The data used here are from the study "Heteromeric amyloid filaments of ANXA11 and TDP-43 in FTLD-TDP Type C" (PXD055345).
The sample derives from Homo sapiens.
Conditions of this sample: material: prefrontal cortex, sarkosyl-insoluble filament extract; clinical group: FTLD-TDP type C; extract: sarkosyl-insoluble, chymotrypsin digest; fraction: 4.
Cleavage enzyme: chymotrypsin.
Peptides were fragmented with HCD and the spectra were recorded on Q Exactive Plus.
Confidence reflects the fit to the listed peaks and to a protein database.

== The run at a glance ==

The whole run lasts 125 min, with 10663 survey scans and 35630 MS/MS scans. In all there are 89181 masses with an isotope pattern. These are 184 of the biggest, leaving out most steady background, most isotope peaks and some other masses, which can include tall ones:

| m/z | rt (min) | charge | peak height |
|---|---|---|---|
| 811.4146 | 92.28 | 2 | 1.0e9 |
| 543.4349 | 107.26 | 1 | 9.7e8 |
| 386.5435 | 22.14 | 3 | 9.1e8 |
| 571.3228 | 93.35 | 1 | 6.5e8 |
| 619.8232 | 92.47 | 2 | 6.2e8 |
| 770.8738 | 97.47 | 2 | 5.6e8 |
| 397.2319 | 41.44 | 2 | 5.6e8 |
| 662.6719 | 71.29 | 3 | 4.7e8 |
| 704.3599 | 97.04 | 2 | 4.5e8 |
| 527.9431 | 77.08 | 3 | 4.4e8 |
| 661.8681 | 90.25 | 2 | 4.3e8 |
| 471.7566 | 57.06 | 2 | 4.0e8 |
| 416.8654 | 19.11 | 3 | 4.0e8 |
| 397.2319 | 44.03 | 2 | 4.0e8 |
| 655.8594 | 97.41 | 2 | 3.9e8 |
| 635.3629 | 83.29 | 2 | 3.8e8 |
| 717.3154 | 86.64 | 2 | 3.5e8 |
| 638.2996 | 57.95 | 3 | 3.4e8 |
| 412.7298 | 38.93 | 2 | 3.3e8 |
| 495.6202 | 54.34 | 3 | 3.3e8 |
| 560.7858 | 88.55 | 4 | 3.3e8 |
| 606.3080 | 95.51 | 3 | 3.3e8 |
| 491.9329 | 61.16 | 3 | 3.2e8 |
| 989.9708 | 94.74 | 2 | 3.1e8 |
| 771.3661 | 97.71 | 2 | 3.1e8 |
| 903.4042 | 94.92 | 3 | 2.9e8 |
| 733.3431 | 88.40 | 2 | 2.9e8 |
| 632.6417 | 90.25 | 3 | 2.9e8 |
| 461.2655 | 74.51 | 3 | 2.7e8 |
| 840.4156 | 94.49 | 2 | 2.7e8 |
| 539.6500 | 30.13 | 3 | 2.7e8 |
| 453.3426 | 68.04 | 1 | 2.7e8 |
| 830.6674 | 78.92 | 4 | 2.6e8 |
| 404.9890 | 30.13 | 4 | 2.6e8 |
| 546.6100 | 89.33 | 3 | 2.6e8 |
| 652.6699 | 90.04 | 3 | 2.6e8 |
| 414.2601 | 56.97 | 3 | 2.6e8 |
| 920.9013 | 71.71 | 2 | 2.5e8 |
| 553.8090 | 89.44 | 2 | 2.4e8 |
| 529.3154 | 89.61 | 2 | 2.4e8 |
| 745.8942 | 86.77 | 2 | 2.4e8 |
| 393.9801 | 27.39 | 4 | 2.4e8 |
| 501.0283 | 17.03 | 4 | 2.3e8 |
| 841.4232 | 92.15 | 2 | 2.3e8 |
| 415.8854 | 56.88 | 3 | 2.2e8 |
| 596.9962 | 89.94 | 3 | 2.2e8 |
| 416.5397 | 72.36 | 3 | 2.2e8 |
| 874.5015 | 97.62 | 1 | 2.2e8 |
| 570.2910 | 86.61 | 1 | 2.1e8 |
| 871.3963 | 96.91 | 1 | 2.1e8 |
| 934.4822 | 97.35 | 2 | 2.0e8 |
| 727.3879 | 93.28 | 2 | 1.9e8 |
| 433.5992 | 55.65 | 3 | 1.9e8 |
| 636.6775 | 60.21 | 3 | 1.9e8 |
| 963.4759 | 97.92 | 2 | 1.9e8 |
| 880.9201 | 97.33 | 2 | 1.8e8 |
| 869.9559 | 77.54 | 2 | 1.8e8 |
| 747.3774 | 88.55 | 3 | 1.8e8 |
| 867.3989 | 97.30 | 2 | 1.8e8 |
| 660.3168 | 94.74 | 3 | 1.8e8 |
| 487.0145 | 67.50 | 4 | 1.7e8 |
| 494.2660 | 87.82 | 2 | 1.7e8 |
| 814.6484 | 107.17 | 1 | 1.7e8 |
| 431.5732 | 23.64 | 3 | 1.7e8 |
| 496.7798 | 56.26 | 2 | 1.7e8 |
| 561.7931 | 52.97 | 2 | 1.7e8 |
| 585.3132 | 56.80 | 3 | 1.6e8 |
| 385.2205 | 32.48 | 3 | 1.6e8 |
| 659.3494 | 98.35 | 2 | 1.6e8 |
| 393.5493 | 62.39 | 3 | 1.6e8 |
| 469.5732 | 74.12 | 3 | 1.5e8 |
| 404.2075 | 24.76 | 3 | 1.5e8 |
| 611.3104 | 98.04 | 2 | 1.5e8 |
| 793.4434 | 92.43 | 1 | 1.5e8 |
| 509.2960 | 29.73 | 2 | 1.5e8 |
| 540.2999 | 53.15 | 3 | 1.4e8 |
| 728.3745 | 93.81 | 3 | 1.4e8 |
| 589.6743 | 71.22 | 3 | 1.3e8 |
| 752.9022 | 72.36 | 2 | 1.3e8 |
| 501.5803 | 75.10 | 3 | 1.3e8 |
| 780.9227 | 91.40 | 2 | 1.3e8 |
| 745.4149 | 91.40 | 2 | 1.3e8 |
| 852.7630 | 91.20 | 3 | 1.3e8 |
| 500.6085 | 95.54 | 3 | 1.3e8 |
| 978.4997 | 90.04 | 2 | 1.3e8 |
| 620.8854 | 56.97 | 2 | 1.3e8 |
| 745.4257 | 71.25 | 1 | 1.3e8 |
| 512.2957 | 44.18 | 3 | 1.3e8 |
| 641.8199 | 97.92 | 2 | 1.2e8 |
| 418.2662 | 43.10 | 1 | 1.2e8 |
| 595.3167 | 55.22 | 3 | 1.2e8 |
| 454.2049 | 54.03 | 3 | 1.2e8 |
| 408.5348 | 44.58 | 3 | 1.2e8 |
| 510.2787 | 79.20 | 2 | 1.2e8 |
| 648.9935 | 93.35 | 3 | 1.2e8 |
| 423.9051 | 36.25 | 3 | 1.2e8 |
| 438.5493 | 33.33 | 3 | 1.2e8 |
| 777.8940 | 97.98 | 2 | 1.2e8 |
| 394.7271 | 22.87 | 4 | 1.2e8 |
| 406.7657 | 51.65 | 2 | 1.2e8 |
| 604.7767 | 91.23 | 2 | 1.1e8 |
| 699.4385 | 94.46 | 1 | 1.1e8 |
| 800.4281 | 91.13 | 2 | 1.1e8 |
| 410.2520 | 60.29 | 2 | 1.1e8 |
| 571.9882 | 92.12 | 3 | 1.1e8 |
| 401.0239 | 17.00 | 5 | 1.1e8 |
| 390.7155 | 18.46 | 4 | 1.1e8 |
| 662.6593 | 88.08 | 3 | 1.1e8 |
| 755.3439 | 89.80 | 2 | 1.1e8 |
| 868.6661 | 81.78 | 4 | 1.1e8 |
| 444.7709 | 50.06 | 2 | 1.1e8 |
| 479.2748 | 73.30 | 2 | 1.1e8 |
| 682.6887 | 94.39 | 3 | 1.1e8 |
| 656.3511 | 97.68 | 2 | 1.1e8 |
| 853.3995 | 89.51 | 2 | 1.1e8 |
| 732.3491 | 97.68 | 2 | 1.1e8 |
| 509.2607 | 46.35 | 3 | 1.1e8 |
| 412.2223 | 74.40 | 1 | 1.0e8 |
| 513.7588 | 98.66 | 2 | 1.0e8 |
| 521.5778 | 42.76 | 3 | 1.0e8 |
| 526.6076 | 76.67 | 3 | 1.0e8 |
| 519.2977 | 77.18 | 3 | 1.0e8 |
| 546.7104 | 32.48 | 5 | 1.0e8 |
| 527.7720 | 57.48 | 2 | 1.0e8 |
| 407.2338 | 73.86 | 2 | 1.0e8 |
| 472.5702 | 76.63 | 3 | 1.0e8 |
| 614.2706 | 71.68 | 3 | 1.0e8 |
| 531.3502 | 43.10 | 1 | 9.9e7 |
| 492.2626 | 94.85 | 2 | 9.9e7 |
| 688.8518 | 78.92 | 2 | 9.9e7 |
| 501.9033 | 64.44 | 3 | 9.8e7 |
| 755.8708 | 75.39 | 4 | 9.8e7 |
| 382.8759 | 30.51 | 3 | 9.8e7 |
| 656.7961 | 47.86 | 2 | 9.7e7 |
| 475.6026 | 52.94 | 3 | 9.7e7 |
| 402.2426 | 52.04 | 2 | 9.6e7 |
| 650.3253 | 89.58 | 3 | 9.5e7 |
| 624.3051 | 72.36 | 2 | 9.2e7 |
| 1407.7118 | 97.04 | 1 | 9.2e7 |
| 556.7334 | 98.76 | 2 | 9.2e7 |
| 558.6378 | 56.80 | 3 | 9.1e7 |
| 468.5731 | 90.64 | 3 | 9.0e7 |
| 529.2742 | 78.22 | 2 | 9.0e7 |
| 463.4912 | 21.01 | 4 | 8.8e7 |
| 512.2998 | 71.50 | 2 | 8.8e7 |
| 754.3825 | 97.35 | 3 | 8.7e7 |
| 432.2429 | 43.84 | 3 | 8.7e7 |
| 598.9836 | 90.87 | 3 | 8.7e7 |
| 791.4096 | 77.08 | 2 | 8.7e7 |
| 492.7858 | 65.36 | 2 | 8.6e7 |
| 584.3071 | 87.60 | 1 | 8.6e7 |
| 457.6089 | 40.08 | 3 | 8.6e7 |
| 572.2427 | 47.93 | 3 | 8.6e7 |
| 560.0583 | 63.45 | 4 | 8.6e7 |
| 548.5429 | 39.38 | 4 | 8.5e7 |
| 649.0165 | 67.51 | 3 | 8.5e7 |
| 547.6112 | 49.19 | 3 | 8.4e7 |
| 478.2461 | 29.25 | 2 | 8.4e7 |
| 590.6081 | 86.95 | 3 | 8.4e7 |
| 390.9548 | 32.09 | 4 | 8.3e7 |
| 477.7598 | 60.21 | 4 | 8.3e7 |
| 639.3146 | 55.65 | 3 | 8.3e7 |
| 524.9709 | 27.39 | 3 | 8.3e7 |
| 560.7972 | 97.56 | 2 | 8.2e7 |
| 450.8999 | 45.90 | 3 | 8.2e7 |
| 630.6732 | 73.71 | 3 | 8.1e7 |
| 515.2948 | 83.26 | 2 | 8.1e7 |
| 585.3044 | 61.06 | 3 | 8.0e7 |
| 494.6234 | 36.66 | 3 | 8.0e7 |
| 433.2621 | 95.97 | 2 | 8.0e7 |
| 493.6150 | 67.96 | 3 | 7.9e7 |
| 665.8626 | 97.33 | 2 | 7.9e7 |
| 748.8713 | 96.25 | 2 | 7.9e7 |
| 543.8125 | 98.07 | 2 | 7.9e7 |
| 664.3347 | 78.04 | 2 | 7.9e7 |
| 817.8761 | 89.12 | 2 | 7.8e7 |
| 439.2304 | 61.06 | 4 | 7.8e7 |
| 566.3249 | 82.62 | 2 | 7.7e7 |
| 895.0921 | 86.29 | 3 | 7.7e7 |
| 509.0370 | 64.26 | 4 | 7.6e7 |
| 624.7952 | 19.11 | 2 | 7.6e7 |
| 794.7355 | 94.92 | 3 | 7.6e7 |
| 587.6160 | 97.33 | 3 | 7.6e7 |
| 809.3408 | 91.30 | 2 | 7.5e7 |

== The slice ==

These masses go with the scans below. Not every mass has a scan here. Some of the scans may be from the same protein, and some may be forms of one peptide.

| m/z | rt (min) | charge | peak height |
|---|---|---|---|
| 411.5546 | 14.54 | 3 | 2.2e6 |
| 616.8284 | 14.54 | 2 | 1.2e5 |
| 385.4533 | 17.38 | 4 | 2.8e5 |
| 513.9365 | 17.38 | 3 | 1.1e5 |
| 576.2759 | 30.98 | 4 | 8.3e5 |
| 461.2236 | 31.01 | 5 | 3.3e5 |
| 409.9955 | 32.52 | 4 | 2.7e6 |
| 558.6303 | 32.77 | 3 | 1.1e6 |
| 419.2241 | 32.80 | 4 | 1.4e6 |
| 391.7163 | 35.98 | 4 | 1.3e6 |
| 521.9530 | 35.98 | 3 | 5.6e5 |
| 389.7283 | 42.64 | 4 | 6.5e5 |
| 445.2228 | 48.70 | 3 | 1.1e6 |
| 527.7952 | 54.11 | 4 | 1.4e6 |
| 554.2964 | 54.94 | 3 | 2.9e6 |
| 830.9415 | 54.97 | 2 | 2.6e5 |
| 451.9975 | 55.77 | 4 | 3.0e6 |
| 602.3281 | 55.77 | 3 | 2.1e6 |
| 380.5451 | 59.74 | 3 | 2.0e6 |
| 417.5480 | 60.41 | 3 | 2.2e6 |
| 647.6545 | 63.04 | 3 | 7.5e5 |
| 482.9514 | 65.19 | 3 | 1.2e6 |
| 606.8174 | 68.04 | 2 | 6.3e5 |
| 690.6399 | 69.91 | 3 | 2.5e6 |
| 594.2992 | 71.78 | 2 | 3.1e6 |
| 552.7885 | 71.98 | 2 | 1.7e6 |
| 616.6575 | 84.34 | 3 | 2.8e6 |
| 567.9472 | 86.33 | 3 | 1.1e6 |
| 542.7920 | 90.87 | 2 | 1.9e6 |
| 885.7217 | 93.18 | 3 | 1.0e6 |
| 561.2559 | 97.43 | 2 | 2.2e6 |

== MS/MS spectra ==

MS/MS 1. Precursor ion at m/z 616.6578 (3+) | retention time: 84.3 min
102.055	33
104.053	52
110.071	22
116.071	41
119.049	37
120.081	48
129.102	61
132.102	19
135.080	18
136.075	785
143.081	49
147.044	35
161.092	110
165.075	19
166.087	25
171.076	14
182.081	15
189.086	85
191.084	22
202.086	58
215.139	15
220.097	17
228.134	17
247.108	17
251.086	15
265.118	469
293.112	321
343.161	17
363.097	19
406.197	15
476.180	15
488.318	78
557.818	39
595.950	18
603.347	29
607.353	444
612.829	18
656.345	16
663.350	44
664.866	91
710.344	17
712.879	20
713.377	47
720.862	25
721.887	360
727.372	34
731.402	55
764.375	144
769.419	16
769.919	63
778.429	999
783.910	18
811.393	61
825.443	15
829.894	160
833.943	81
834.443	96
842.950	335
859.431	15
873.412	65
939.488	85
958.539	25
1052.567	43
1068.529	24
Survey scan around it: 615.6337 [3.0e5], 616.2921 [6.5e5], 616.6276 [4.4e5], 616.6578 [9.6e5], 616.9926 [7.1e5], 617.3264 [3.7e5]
First choice: YELNDVRNIQDRSLL [99%]
From: Sickle tail protein homolog (KIAA1217, Q5T5P2)
Assigned peaks: 132.102: y1, 488.318: y4, 603.347: y5, 731.402: y6, 557.818: y9++, 607.353: y10++, 664.866: y11++, 721.887: y12++, 778.429: y13++, 842.950: y14++, 293.112: b2, 406.197: b3, 712.879: y12-H2O++, 713.377: y12-NH3++, 769.419: y13-H2O++, 769.919: y13-NH3++, 833.943: y14-H2O++, 834.443: y14-NH3++, 873.412: b7-NH3, 265.118: a2, 228.134: int. LN, 343.161: int. LND, 102.055: imm(E), 136.075: imm(Y)
Another precursor seems to contribute: TSMSDC[Carbamidomethyl]LIKTVRSEGY, 3+, precursor 616.29. Ions: 182.081: y1, 189.086: b2, 710.344: y6, 811.393: y7, 939.488: y8, 1052.567: y9

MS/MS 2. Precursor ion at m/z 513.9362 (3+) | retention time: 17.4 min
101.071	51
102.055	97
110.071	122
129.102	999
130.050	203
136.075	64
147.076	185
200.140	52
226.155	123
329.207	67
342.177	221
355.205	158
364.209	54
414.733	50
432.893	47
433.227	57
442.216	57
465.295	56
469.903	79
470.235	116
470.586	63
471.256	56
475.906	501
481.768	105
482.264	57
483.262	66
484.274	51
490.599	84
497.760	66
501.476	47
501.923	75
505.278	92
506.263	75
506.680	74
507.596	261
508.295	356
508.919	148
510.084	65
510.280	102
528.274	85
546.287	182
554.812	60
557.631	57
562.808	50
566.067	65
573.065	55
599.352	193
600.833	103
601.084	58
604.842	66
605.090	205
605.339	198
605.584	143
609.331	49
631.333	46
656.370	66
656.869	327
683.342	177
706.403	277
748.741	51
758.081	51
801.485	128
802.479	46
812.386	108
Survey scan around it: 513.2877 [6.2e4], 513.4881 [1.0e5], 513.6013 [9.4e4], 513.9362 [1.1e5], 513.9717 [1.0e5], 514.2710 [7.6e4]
First choice: ERLEKAEHEREL isolated at M+1 [90%]
From: Spectrin beta chain, non-erythrocytic 1 (SPTBN1, Q01082) (or a close relative)
Assigned peaks: 546.287: y4, 683.342: y5, 342.177: y5++, 812.386: y6, 442.216: y7++, 506.263: y8++, 470.586: y11+++, 528.274: b4, 656.370: b5, 364.209: b6++, 355.205: b6-H2O++, 102.055: a1, 507.596: prec-H2O+++, 110.071: imm(H)

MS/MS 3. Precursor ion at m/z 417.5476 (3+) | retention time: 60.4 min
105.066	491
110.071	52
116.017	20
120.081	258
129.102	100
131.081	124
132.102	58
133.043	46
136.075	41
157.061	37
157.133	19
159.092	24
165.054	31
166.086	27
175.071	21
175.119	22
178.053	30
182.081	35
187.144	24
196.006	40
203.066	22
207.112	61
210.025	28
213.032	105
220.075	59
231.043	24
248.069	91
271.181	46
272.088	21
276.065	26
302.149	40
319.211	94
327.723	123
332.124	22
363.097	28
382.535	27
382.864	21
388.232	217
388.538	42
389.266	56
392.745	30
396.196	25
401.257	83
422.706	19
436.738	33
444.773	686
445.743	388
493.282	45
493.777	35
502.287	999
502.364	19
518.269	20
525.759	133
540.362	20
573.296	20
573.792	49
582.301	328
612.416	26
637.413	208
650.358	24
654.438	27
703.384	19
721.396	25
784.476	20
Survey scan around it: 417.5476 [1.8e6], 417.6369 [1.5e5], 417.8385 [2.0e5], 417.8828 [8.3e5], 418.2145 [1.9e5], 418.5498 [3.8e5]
First choice: SC[Carbamidomethyl]DSFPIRRL [99%]
From: Zinc finger CCCH-type antiviral protein 1 (ZC3HAV1, Q7Z2W4)
Assigned peaks: 132.102: y1, 654.438: y5, 327.723: y5++, 401.257: y6++, 444.773: y7++, 502.287: y8++, 582.301: y9++, 388.538: y9+++, 248.069: b2, 363.097: b3, 540.362: y4-NH3, 637.413: y5-NH3, 319.211: y5-NH3++, 784.476: y6-NH3, 392.745: y6-NH3++, 493.282: y8-H2O++, 493.777: y8-NH3++, 573.296: y9-H2O++, 573.792: y9-NH3++, 220.075: a2, 175.071: int. DS-CO, 203.066: int. DS, 276.065: int. C[Carbamidomethyl]D, 120.081: imm(F), 133.043: imm(C(cam))

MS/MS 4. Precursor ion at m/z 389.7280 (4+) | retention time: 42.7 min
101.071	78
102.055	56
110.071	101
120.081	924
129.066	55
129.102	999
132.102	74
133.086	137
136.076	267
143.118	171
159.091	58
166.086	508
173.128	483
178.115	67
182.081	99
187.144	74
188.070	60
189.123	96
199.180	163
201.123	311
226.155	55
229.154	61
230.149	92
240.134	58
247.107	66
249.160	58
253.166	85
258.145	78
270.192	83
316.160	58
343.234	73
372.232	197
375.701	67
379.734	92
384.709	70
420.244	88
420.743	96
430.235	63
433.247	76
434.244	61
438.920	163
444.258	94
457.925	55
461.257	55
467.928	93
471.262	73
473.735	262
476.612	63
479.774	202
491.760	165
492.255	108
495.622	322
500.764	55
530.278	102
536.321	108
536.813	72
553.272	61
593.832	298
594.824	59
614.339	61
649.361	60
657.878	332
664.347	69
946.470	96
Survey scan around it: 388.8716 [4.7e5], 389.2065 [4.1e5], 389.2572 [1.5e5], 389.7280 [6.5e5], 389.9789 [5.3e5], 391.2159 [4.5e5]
First choice: AGLKDLAEERRGKL [99%]
From: Spectrin beta chain, non-erythrocytic 1 (SPTBN1, Q01082)
Assigned peaks: 132.102: y1, 379.734: y6++, 444.258: y7++, 479.774: y8++, 536.321: y9++, 593.832: y10++, 657.878: y11++, 438.920: y11+++, 476.612: y12+++, 495.622: y13+++, 129.066: b2, 471.262: y8-NH3++, 649.361: y11-NH3++, 101.071: a2, 102.055: imm(E)

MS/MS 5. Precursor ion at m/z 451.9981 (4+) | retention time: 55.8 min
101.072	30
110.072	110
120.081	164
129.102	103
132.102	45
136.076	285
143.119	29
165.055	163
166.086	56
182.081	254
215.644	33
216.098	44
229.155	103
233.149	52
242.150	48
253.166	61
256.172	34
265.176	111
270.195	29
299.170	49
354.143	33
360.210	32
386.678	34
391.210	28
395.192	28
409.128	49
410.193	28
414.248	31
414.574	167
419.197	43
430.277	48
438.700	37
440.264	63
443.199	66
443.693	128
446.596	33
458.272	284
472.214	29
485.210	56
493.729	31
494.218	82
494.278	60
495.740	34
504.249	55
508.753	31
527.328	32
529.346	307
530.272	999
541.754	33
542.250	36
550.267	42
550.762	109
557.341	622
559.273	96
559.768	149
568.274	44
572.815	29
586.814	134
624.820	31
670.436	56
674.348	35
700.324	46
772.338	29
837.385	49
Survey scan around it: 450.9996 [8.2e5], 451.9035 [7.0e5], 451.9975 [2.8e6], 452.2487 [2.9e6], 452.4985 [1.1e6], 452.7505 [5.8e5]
First choice: LRTSVIQGIHTDHNTL [99%]
From: Complex III assembly factor LYRM7 (LYRM7, Q5U5X0)
Assigned peaks: 132.102: y1, 233.149: y2, 700.324: y6, 837.385: y7, 419.197: y7++, 504.249: y9++, 568.274: y10++, 624.820: y11++, 674.348: y12++, 270.195: b2, 458.272: b4, 557.341: b5, 410.193: y7-H2O++, 495.740: y9-NH3++, 559.273: y10-H2O++, 559.768: y10-NH3++, 253.166: b2-NH3, 440.264: b4-H2O, 430.277: a4, 529.346: a5, 299.170: int. IQG, 354.143: int. HTD, 101.072: imm(Q), 110.072: imm(H)

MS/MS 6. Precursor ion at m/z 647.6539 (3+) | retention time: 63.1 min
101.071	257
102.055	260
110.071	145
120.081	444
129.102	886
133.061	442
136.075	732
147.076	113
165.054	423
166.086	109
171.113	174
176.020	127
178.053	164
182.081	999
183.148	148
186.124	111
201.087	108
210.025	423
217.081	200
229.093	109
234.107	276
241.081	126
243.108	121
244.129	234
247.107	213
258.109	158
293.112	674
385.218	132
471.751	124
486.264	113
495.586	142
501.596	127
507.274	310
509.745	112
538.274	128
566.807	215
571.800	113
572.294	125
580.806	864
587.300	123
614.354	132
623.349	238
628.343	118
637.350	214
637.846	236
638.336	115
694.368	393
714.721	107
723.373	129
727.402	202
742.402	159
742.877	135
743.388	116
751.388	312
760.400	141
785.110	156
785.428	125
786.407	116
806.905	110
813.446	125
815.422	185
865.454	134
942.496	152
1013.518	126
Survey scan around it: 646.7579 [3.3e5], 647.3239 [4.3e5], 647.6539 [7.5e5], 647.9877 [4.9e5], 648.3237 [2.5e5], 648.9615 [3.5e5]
First choice: LRDTKQAEAFLNNQEY isolated at M+1 [99%]
From: Spectrin beta chain, non-erythrocytic 1 (SPTBN1, Q01082)
Assigned peaks: 182.081: y1, 385.218: b3, 486.264: b4, 614.354: b5, 813.446: b7, 942.496: b8, 471.751: b8++, 1013.518: b9, 507.274: b9++, 580.806: b10++, 637.350: b11++, 694.368: b12++, 751.388: b13++, 815.422: b14++, 293.112: y2-H2O, 571.800: b10-H2O++, 572.294: b10-NH3++, 628.343: b11-H2O++, 742.877: b13-NH3++, 806.905: b14-NH3++, 201.087: int. AE, 217.081: int. DT, 229.093: int. NN, 243.108: int. NQ, 258.109: int. QE, 101.071: imm(Q), 102.055: imm(E), 120.081: imm(F), 136.075: imm(Y), 637.846: b11++ M+1

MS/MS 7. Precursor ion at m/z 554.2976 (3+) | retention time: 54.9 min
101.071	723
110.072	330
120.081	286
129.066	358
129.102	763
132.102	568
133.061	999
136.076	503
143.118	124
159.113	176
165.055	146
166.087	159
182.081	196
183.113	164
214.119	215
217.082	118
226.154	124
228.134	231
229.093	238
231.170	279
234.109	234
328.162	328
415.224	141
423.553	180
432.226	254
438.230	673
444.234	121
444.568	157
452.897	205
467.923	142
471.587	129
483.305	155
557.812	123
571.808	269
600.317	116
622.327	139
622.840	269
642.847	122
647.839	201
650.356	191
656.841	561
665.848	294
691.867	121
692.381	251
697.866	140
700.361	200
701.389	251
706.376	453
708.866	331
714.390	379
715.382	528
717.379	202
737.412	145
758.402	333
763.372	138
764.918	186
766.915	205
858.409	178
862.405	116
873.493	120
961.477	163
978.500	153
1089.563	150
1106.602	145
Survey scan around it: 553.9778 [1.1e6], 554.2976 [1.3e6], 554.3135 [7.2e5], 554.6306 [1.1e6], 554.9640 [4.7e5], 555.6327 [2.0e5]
First choice: GAVNNVKVIRDFNTN [90%]
From: ELAV-like protein 4 (ELAVL4, P26378)
Assigned peaks: 133.061: y1, 234.109: y2, 978.500: y8, 1106.602: y9, 717.379: y12++, 766.915: y13++, 129.066: b2, 228.134: b3, 714.390: b13++, 764.918: b14++, 217.082: y2-NH3, 862.405: y7-NH3, 961.477: y8-NH3, 1089.563: y9-NH3, 708.866: y12-NH3++, 758.402: y13-NH3++, 101.071: a2, 328.162: int. VNN, 120.081: imm(F)

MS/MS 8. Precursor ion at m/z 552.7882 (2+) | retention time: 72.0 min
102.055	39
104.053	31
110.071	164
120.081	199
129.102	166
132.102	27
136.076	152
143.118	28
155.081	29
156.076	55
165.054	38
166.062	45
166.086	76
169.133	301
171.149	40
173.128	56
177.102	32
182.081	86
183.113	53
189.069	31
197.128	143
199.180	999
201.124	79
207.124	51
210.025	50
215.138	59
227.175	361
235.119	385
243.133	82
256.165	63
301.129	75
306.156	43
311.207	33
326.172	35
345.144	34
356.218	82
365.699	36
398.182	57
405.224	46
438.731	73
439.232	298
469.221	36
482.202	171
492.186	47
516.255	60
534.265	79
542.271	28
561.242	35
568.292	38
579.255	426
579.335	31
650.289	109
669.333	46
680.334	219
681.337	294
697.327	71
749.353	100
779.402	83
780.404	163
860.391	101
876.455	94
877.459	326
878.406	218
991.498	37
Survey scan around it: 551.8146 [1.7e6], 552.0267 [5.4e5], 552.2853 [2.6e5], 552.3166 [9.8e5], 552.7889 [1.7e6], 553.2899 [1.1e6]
First choice: LLEVAPHYY [99%]
From: Pre-mRNA-splicing factor ATP-dependent RNA helicase DHX16 (DHX16, O60231)
Assigned peaks: 182.081: y1, 345.144: y2, 482.202: y3, 579.255: y4, 650.289: y5, 749.353: y6, 878.406: y7, 227.175: b2, 356.218: b3, 561.242: y4-H2O, 860.391: y7-H2O, 199.180: a2, 207.124: int. PH-CO, 215.138: int. LE-CO, 235.119: int. PH, 243.133: int. LE, 301.129: int. HY, 306.156: int. APH, 398.182: int. PHY, 405.224: int. VAPH, 469.221: int. APHY, 102.055: imm(E), 110.071: imm(H), 136.076: imm(Y)

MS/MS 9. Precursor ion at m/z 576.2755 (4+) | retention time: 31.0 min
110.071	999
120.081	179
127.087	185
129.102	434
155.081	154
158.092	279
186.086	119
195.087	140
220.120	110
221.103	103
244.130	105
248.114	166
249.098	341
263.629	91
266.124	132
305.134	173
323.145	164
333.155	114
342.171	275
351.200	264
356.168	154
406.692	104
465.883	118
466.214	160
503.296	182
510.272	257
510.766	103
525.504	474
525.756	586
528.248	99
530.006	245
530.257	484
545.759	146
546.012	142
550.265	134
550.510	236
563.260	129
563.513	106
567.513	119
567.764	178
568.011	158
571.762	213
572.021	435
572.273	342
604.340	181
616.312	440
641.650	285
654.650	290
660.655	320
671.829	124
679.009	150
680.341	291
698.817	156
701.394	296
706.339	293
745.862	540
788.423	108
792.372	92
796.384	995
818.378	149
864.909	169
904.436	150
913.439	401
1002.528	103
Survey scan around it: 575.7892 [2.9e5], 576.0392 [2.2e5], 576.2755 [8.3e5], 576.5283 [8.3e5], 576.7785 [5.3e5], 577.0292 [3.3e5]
First choice: NAHGPPHTMQPDRASPSRQAF [99%]
From: Sickle tail protein homolog (KIAA1217, Q5T5P2)
Assigned peaks: 510.272: y9++, 616.312: y11++, 680.341: y12++, 745.862: y13++, 796.384: y14++, 864.909: y15++, 913.439: y16++, 641.650: y17+++, 660.655: y18+++, 706.339: y19+++, 530.006: y19++++, 186.086: b2, 323.145: b3, 356.168: b7++, 406.692: b8++, 671.829: y12-NH3++, 904.436: y16-H2O++, 305.134: b3-H2O, 158.092: a2, 572.021: prec-NH3++++, 127.087: int. GP-CO, 155.081: int. GP, 195.087: int. HG, 110.071: imm(H), 120.081: imm(F), 530.257: y19++++ M+1, 572.273: prec-NH3++++ M+1
Another precursor seems to contribute: QHPPKDSSGQHVDVSPTSQRL, 4+, precursor 575.79. Ions: 266.124: b2, 503.296: y4, 604.340: y5, 701.394: y6, 788.423: y7

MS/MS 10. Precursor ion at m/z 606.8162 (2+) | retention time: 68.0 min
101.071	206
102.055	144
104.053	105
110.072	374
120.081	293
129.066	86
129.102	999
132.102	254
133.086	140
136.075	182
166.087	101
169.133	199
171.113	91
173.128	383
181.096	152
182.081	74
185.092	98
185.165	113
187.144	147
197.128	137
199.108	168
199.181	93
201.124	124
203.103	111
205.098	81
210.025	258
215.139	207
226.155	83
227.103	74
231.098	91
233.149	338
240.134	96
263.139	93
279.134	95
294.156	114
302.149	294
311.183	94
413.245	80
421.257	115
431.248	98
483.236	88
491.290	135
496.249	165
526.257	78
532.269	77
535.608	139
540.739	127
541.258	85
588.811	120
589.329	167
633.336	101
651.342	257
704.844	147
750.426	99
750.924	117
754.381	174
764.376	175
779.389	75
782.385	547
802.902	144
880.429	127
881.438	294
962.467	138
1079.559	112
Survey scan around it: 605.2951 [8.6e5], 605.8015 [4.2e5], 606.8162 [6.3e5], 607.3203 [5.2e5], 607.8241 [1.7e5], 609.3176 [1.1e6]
First choice: VLAHTEMPTTL [99%]
From: Spectrin beta chain, non-erythrocytic 1 (SPTBN1, Q01082)
Assigned peaks: 132.102: y1, 233.149: y2, 431.248: y4, 421.257: b4, 651.342: b6, 782.385: b7, 215.139: y2-H2O, 633.336: b6-H2O, 764.376: b7-H2O, 962.467: b9-H2O, 532.269: b10-H2O++, 185.165: a2, 102.055: imm(E), 104.053: imm(M), 110.072: imm(H)

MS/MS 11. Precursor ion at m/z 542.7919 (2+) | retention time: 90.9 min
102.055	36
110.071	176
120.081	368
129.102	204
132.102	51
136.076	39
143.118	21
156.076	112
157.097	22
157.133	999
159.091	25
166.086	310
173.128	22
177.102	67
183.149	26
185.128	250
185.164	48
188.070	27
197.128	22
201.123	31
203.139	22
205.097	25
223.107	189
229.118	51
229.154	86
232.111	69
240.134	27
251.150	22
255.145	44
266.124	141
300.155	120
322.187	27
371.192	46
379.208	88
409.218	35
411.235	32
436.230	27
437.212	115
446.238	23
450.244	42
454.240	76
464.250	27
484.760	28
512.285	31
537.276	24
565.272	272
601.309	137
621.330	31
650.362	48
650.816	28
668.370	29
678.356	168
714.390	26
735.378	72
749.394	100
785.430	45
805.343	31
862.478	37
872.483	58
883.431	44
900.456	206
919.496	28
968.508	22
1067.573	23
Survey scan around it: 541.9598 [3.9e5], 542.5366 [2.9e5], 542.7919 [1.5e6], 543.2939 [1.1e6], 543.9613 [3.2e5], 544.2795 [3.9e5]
First choice: AIDAIHQLGF [99%]
From: Serine/threonine-protein kinase 38-like (STK38L, Q9Y2H1)
Assigned peaks: 166.086: y1, 223.107: y2, 464.250: y4, 601.309: y5, 714.390: y6, 785.430: y7, 900.456: y8, 185.128: b2, 300.155: b3, 371.192: b4, 621.330: b6, 749.394: b7, 862.478: b8, 919.496: b9, 205.097: y2-H2O, 446.238: y4-H2O, 883.431: y8-NH3, 157.133: a2, 201.123: int. ID-CO, 229.118: int. ID, 251.150: int. IH, 266.124: int. HQ, 322.187: int. AIH, 379.208: int. IHQ, 436.230: int. HQLG, 437.212: int. DAIH, 450.244: int. AIHQ, 110.071: imm(H), 120.081: imm(F)

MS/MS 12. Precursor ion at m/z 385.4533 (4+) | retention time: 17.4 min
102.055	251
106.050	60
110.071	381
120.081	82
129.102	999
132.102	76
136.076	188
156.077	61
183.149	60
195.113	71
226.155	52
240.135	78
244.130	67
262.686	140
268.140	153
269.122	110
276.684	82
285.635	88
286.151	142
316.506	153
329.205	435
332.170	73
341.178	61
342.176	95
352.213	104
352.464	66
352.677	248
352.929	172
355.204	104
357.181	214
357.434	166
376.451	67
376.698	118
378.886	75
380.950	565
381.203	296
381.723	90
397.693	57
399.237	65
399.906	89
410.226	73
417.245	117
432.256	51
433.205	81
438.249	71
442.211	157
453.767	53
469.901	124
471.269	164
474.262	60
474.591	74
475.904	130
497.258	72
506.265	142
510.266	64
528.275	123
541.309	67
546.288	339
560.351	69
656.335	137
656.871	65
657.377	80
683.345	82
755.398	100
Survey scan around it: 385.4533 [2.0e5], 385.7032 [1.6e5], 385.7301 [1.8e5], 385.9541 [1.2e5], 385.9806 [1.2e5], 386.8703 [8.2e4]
First choice: ERLEKAEHEREL [99%]
From: Spectrin beta chain, non-erythrocytic 1 (SPTBN1, Q01082) (or a close relative)
Assigned peaks: 132.102: y1, 417.245: y3, 546.288: y4, 683.345: y5, 342.176: y5++, 442.211: y7++, 506.265: y8++, 286.151: b2, 399.237: b3, 528.275: b4, 497.258: b8++, 469.901: b11+++, 397.693: y6-H2O++, 433.205: y7-H2O++, 268.140: b2-H2O, 269.122: b2-NH3, 510.266: b4-H2O, 355.204: b6-H2O++, 102.055: a1, 380.950: prec-H2O++++, 110.071: imm(H), 381.203: prec-H2O++++ M+1

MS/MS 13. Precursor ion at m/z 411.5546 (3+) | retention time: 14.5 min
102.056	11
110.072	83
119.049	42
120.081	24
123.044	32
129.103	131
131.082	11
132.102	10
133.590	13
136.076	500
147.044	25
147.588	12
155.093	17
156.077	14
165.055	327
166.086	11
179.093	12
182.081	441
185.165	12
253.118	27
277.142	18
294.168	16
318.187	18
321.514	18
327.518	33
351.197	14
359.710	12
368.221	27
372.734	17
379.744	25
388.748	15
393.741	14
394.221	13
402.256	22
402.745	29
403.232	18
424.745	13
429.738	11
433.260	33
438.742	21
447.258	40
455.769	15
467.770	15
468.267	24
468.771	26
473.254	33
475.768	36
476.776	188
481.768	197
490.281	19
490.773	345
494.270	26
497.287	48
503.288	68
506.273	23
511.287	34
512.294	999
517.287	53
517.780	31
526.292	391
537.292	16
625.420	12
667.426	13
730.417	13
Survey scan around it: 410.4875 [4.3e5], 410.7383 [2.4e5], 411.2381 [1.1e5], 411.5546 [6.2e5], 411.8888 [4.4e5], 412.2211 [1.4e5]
First choice: HRTAIRSASAY [99%]
From: Sickle tail protein homolog (KIAA1217, Q5T5P2)
Assigned peaks: 182.081: y1, 253.118: y2, 294.168: b2, 147.588: b2++, 368.221: b6++, 447.258: b8++, 490.773: b9++, 526.292: b10++, 277.142: b2-NH3, 359.710: b6-NH3++, 438.742: b8-NH3++, 481.768: b9-H2O++, 517.287: b10-H2O++, 517.780: b10-NH3++, 110.072: imm(H), 136.076: imm(Y)

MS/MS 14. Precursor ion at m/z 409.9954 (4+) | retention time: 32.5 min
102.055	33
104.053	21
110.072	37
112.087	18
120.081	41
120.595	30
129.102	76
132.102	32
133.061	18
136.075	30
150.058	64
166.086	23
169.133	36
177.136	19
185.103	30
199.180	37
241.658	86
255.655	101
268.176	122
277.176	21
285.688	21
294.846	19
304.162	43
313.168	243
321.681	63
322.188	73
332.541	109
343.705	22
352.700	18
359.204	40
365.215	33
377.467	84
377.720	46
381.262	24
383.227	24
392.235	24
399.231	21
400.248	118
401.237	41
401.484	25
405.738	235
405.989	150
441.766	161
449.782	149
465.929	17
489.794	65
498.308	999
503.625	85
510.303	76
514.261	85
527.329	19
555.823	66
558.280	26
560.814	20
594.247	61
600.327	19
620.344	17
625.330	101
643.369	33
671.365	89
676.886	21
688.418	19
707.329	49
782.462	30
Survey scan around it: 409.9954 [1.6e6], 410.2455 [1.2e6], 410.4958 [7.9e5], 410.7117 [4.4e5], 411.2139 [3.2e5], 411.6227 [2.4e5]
First choice: KRLEDPVQRQRVL [99%]
From: Sickle tail protein homolog (KIAA1217, Q5T5P2)
Assigned peaks: 132.102: y1, 400.248: y6++, 449.782: y7++, 498.308: y8++, 332.541: y8+++, 555.823: y9++, 620.344: y10++, 676.886: y11++, 503.625: y12+++, 527.329: b4, 321.681: b5++, 782.462: y6-NH3, 489.794: y8-NH3++, 268.176: b2-NH3, 381.262: b3-NH3, 510.303: b4-NH3, 255.655: b4-NH3++, 625.330: b5-NH3, 313.168: b5-NH3++, 405.738: prec-NH3++++, 399.231: int. RLE, 514.261: int. RLED, 102.055: imm(E), 112.087: imm(R-NH3), 405.989: prec-NH3++++ M+1

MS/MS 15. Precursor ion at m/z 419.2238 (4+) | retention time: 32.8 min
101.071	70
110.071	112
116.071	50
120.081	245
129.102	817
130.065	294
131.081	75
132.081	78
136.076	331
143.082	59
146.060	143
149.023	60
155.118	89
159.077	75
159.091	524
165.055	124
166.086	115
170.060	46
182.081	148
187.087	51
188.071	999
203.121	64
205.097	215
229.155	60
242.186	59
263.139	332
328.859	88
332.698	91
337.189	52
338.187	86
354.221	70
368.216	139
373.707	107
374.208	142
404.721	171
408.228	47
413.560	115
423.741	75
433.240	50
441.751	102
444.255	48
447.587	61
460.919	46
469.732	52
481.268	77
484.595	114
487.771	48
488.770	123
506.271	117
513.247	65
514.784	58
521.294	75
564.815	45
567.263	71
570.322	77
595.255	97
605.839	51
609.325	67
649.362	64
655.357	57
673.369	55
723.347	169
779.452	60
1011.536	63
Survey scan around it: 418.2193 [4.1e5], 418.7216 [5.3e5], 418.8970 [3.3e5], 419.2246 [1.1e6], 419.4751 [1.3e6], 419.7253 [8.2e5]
First choice: IKRHEAFEKSAATW [98%]
From: Spectrin beta chain, non-erythrocytic 1 (SPTBN1, Q01082)
Assigned peaks: 205.097: y1, 242.186: b2, 332.698: b5++, 368.216: b6++, 441.751: b7++, 1011.536: b8, 506.271: b8++, 570.322: b9++, 433.240: b11+++, 187.087: y1-H2O, 110.071: imm(H), 120.081: imm(F), 159.091: imm(W)

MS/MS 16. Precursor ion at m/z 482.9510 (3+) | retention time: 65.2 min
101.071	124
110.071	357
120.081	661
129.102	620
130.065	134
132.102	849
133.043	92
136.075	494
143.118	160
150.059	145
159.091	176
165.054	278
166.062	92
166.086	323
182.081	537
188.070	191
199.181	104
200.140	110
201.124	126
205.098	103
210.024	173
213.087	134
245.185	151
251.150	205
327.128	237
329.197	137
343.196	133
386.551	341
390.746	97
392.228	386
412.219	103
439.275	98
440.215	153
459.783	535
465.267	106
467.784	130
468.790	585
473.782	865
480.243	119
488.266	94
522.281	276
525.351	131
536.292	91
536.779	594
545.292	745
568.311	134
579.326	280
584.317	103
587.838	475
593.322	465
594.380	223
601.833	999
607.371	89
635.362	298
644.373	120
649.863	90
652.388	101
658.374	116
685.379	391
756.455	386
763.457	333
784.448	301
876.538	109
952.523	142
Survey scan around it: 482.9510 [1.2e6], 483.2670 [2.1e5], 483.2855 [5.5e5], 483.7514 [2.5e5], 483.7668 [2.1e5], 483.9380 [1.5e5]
First choice: IHRDIKPDNLLL [70%] or IHRDIKPDNILI [25%]
From: Serine/threonine-protein kinase 38-like (STK38L, Q9Y2H1) (or a close relative)
Assigned peaks (first sequence): 132.102: y1, 245.185: y2, 251.150: b2, 522.281: b4, 635.362: b5, 763.457: b6, 488.266: b8++, 545.292: b9++, 601.833: b10++, 658.374: b11++, 536.292: b9-H2O++, 536.779: b9-NH3++, 593.322: b10-NH3++, 649.863: b11-NH3++, 607.371: a5, 327.128: int. PDN, 440.215: int. PDNL, 110.071: imm(H)

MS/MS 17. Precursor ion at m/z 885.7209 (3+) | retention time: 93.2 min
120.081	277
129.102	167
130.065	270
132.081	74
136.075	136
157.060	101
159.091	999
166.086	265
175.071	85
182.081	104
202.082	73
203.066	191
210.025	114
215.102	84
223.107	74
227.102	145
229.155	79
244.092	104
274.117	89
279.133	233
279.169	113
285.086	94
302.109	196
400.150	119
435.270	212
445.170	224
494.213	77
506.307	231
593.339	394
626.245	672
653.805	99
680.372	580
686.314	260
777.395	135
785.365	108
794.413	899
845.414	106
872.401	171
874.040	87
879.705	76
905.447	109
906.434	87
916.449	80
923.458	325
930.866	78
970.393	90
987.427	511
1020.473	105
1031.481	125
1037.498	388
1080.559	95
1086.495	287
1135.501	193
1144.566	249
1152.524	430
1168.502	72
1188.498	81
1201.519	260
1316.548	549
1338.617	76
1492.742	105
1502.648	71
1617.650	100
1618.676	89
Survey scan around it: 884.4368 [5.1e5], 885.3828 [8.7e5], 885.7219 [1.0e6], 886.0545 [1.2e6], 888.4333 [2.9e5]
First choice: SDVNNRWDVDDWDNENSSARLF isolated at M+1 [99%]
From: Spectrin beta chain, non-erythrocytic 1 (SPTBN1, Q01082)
Assigned peaks: 166.086: y1, 279.169: y2, 435.270: y3, 506.307: y4, 593.339: y5, 680.372: y6, 794.413: y7, 923.458: y8, 1037.498: y9, 1152.524: y10, 1338.617: y11, 203.066: b2, 686.314: b6, 872.401: b7, 987.427: b8, 494.213: b8++, 1086.495: b9, 1201.519: b10, 1316.548: b11, 1617.650: b13, 930.866: b15++, 1188.498: b20++, 777.395: y7-NH3, 905.447: y8-H2O, 906.434: y8-NH3, 1020.473: y9-NH3, 1135.501: y10-NH3, 1168.502: y19-NH3++, 970.393: b8-NH3, 175.071: a2, 879.705: prec-NH3+++, 202.082: int. NS, 215.102: int. DV, 244.092: int. NE, 445.170: int. NENS, 120.081: imm(F), 159.091: imm(W)

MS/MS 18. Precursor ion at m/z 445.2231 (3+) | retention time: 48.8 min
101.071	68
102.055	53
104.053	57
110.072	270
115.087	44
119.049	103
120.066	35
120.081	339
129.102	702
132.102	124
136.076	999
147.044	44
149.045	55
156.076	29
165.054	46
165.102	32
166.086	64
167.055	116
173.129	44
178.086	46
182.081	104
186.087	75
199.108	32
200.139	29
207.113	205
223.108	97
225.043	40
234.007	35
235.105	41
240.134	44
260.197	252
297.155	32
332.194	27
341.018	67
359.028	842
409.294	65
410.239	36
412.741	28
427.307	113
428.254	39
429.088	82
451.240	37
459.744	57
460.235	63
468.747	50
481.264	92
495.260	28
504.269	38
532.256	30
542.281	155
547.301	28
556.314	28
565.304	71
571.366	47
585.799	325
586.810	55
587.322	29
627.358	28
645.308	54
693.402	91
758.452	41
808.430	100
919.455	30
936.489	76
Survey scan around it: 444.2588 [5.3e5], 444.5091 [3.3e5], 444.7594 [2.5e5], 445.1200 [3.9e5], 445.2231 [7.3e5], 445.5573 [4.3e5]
First choice: YSFQDKRNLY [99%]
From: Serine/threonine-protein kinase 38-like (STK38L, Q9Y2H1)
Assigned peaks: 182.081: y1, 565.304: y4, 693.402: y5, 808.430: y6, 936.489: y7, 468.747: y7++, 542.281: y8++, 585.799: y9++, 547.301: y4-H2O, 919.455: y7-NH3, 459.744: y7-H2O++, 460.235: y7-NH3++, 223.108: a2, 101.071: imm(Q), 120.081: imm(F), 136.076: imm(Y)

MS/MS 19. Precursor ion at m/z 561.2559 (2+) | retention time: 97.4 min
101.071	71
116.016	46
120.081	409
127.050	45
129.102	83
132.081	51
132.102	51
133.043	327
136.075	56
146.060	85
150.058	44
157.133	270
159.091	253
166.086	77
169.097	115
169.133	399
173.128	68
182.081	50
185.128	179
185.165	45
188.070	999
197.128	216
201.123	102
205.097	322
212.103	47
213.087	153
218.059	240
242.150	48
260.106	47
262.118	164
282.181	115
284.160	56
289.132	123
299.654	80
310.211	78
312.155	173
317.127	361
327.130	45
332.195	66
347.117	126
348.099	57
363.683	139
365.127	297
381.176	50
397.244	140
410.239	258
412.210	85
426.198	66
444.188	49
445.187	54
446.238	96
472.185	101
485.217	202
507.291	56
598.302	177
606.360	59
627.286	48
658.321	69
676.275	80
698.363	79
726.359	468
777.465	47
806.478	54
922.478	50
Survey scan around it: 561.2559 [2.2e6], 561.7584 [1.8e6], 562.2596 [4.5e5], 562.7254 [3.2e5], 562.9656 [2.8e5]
First choice: ALFNPDVC[Carbamidomethyl]W [99%]
From: Cytochrome c oxidase subunit NDUFA4 (NDUFA4, O00483)
Assigned peaks: 205.097: y1, 365.127: y2, 676.275: y5, 185.128: b2, 332.195: b3, 446.238: b4, 658.321: b6, 347.117: y2-H2O, 157.133: a2, 312.155: int. PDV, 327.130: int. NPD, 426.198: int. NPDV, 472.185: int. PDVC[Carbamidomethyl], 120.081: imm(F), 133.043: imm(C(cam)), 159.091: imm(W)

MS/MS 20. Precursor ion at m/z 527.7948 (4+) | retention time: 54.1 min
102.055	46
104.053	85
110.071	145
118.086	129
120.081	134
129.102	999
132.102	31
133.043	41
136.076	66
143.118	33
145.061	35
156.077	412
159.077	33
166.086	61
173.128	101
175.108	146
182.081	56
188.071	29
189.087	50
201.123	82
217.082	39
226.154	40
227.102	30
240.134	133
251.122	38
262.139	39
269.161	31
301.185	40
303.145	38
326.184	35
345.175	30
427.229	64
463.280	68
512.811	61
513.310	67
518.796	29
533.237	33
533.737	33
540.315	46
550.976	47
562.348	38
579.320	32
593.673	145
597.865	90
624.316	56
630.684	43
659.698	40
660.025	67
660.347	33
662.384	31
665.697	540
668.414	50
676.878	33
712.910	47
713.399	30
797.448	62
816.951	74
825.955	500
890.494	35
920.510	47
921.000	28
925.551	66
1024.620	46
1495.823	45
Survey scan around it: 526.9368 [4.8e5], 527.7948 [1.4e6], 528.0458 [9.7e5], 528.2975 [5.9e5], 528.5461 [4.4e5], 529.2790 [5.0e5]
First choice: ISEKPETEAVVKEKLTGLH [99%]
From: Spectrin beta chain, non-erythrocytic 1 (SPTBN1, Q01082)
Assigned peaks: 156.077: y1, 269.161: y2, 326.184: y3, 427.229: y4, 540.315: y5, 668.414: y6, 797.448: y7, 925.551: y8, 463.280: y8++, 1024.620: y9, 512.811: y9++, 562.348: y10++, 597.865: y11++, 662.384: y12++, 712.910: y13++, 825.955: y15++, 550.976: y15+++, 593.673: y16+++, 665.697: y18+++, 201.123: b2, 920.510: b17++, 816.951: y15-H2O++, 173.128: a2, 159.077: int. TG, 189.087: int. SE-CO, 217.082: int. SE, 226.154: int. KP, 227.102: int. PE, 345.175: int. SEK, 102.055: imm(E), 110.071: imm(H), 513.310: y9++ M+1

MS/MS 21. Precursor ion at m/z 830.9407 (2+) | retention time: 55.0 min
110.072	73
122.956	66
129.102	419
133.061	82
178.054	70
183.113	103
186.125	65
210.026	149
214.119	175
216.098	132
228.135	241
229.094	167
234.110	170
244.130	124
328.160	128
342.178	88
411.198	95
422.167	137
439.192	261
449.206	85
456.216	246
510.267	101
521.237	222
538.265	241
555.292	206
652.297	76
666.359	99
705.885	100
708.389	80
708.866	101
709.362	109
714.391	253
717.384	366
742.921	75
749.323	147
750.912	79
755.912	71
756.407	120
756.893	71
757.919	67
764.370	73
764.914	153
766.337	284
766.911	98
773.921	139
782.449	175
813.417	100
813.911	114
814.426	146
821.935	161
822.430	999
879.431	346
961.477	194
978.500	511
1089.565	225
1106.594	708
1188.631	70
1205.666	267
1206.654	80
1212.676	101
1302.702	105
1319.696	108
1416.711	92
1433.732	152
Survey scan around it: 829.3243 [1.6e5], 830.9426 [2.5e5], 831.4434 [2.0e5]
The same neutral mass as scan 7, in a different charge state and at about the same time. Recurring here: that scan's b13++, b14++, y1, y2, y8, y9, y12++ and y13++.
First choice: GAVNNVKVIRDFNTN [99%]
From: ELAV-like protein 4 (ELAVL4, P26378)
Assigned peaks: 133.061: y1, 234.110: y2, 766.337: y6, 879.431: y7, 978.500: y8, 1106.594: y9, 1205.666: y10, 1319.696: y11, 1433.732: y12, 717.384: y12++, 766.911: y13++, 228.135: b3, 342.178: b4, 456.216: b5, 555.292: b6, 782.449: b8, 714.391: b13++, 764.914: b14++, 216.098: y2-H2O, 749.323: y6-NH3, 961.477: y8-NH3, 1089.565: y9-NH3, 1188.631: y10-NH3, 1302.702: y11-NH3, 1416.711: y12-NH3, 708.866: y12-NH3++, 757.919: y13-H2O++, 439.192: b5-NH3, 538.265: b6-NH3, 666.359: b7-NH3, 705.885: b13-NH3++, 755.912: b14-H2O++, 756.407: b14-NH3++, 821.935: prec-H2O++, 822.430: prec-NH3++, 186.125: int. VN-CO, 214.119: int. VN, 229.094: int. NN, 328.160: int. VNN, 709.362: y12-NH3++ M+1

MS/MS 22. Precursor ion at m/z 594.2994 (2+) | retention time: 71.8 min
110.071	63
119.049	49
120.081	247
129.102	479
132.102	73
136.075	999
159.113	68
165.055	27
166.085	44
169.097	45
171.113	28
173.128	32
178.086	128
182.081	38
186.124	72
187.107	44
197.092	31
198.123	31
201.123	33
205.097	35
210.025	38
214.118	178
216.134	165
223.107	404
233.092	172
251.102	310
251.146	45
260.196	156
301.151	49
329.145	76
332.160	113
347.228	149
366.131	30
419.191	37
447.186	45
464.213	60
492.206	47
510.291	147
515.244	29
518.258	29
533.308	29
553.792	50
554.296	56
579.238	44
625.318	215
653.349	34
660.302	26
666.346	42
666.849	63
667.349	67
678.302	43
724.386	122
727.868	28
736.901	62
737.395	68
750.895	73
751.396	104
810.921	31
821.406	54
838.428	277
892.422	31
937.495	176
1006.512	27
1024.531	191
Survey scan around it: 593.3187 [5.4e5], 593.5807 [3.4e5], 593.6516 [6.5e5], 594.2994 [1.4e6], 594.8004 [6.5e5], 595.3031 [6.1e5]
First choice: YSVNVDYSKL [99%]
From: Cytochrome c oxidase subunit NDUFA4 (NDUFA4, O00483)
Assigned peaks: 132.102: y1, 260.196: y2, 347.228: y3, 510.291: y4, 625.318: y5, 724.386: y6, 838.428: y7, 937.495: y8, 1024.531: y9, 251.102: b2, 464.213: b4, 678.302: b6, 821.406: y7-NH3, 1006.512: y9-H2O, 233.092: b2-H2O, 332.160: b3-H2O, 447.186: b4-NH3, 660.302: b6-H2O, 223.107: a2, 159.113: int. SV-CO, 169.097: int. SV-H2O, 186.124: int. VN-CO, 187.107: int. SV, 198.123: int. SK-H2O, 214.118: int. VN, 216.134: int. SK, 301.151: int. SVN, 329.145: int. NVD, 366.131: int. DYS, 492.206: int. NVDY, 136.075: imm(Y)

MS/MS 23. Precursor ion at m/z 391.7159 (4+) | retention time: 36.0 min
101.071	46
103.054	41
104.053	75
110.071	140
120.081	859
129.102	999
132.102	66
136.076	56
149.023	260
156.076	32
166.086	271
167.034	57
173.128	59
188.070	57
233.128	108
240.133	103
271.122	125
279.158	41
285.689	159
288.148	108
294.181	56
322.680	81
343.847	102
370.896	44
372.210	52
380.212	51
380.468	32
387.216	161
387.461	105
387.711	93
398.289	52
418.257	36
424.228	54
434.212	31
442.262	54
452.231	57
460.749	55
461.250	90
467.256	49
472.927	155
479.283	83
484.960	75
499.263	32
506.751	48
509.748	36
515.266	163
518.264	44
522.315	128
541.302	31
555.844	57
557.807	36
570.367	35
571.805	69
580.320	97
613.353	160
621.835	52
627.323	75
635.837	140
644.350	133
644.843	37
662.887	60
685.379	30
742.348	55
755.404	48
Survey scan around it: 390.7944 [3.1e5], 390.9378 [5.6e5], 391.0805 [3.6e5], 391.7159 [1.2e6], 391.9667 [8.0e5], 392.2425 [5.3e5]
First choice: MRLKDNRDLQKF [99%]
From: Spectrin beta chain, non-erythrocytic 1 (SPTBN1, Q01082)
Assigned peaks: 166.086: y1, 294.181: y2, 460.749: y7++, 518.264: y8++, 288.148: b2, 644.350: b5, 322.680: b5++, 515.266: b8++, 343.847: b8+++, 571.805: b9++, 635.837: b10++, 424.228: b10+++, 509.748: y8-NH3++, 271.122: b2-NH3, 627.323: b5-NH3, 506.751: b8-NH3++, 387.216: prec-H2O++++, 387.461: prec-NH3++++, 398.289: int. RLK, 499.263: int. NRDL, 101.071: imm(Q), 104.053: imm(M), 120.081: imm(F), 387.711: prec-NH3++++ M+1

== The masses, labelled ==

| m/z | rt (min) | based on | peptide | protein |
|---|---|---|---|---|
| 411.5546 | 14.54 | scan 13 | HRTAIRSASAY | KIAA1217 |
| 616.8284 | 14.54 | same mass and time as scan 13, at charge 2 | HRTAIRSASAY | KIAA1217 |
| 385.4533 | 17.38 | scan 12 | ERLEKAEHEREL | SPTBN1 (or a close relative) |
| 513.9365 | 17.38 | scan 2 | ERLEKAEHEREL isolated at M+1 | SPTBN1 (or a close relative) |
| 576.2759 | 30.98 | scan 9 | NAHGPPHTMQPDRASPSRQAF | KIAA1217 |
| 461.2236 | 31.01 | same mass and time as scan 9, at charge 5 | NAHGPPHTMQPDRASPSRQAF | KIAA1217 |
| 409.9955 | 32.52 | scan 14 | KRLEDPVQRQRVL | KIAA1217 |
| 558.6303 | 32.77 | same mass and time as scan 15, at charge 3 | IKRHEAFEKSAATW | SPTBN1 |
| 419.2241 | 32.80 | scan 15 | IKRHEAFEKSAATW | SPTBN1 |
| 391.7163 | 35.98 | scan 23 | MRLKDNRDLQKF | SPTBN1 |
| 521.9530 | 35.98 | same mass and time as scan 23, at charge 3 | MRLKDNRDLQKF | SPTBN1 |
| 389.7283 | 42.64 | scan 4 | AGLKDLAEERRGKL | SPTBN1 |
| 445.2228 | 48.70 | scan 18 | YSFQDKRNLY | STK38L |
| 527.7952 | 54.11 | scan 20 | ISEKPETEAVVKEKLTGLH | SPTBN1 |
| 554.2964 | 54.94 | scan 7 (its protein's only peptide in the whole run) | GAVNNVKVIRDFNTN | ELAVL4 (rests on one peptide) |
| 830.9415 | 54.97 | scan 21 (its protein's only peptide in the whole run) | GAVNNVKVIRDFNTN | ELAVL4 (rests on one peptide) |
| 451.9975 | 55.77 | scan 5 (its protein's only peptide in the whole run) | LRTSVIQGIHTDHNTL | LYRM7 (rests on one peptide) |
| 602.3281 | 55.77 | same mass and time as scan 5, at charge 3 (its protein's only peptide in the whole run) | LRTSVIQGIHTDHNTL | LYRM7 (rests on one peptide) |
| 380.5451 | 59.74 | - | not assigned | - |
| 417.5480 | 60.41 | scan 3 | SC[Carbamidomethyl]DSFPIRRL | ZC3HAV1 |
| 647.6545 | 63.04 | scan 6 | LRDTKQAEAFLNNQEY isolated at M+1 | SPTBN1 |
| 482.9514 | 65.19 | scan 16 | IHRDIKPDNLLL (I or L uncertain) | STK38L (or a close relative) |
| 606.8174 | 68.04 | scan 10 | VLAHTEMPTTL | SPTBN1 |
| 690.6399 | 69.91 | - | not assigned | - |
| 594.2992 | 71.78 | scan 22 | YSVNVDYSKL | NDUFA4 |
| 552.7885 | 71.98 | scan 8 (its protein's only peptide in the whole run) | LLEVAPHYY | DHX16 (rests on one peptide) |
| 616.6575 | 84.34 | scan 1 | YELNDVRNIQDRSLL | KIAA1217 |
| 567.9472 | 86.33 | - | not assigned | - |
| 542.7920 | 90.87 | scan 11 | AIDAIHQLGF | STK38L |
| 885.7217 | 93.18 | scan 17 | SDVNNRWDVDDWDNENSSARLF isolated at M+1 | SPTBN1 |
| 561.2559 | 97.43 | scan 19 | ALFNPDVC[Carbamidomethyl]W | NDUFA4 |

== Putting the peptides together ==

- Scans 1, 9, 13 and 14: 4 peptides of Sickle tail protein homolog (KIAA1217, Q5T5P2). These scans cover residues 245-259, 425-435, 491-511 and 694-706 of its 1943 residues.
- Scans 2, 4, 6, 10, 12, 15, 17, 20 and 23: 8 peptides of Spectrin beta chain, non-erythrocytic 1 (SPTBN1, Q01082). These scans cover residues 19-40, 397-408, 1175-1201, 1269-1280, 1341-1359, 1681-1694 and 2056-2069 of its 2364 residues. 1 of the peptides could also come from a close relative.
- Scans 11, 16 and 18: 3 peptides of Serine/threonine-protein kinase 38-like (STK38L, Q9Y2H1). These scans cover residues 155-164 and 200-221 of its 464 residues. 1 of the peptides could also come from a close relative.
- Scans 19 and 22: 2 peptides of Cytochrome c oxidase subunit NDUFA4 (NDUFA4, O00483). These scans cover residues 37-45 and 65-74 of its 81 residues.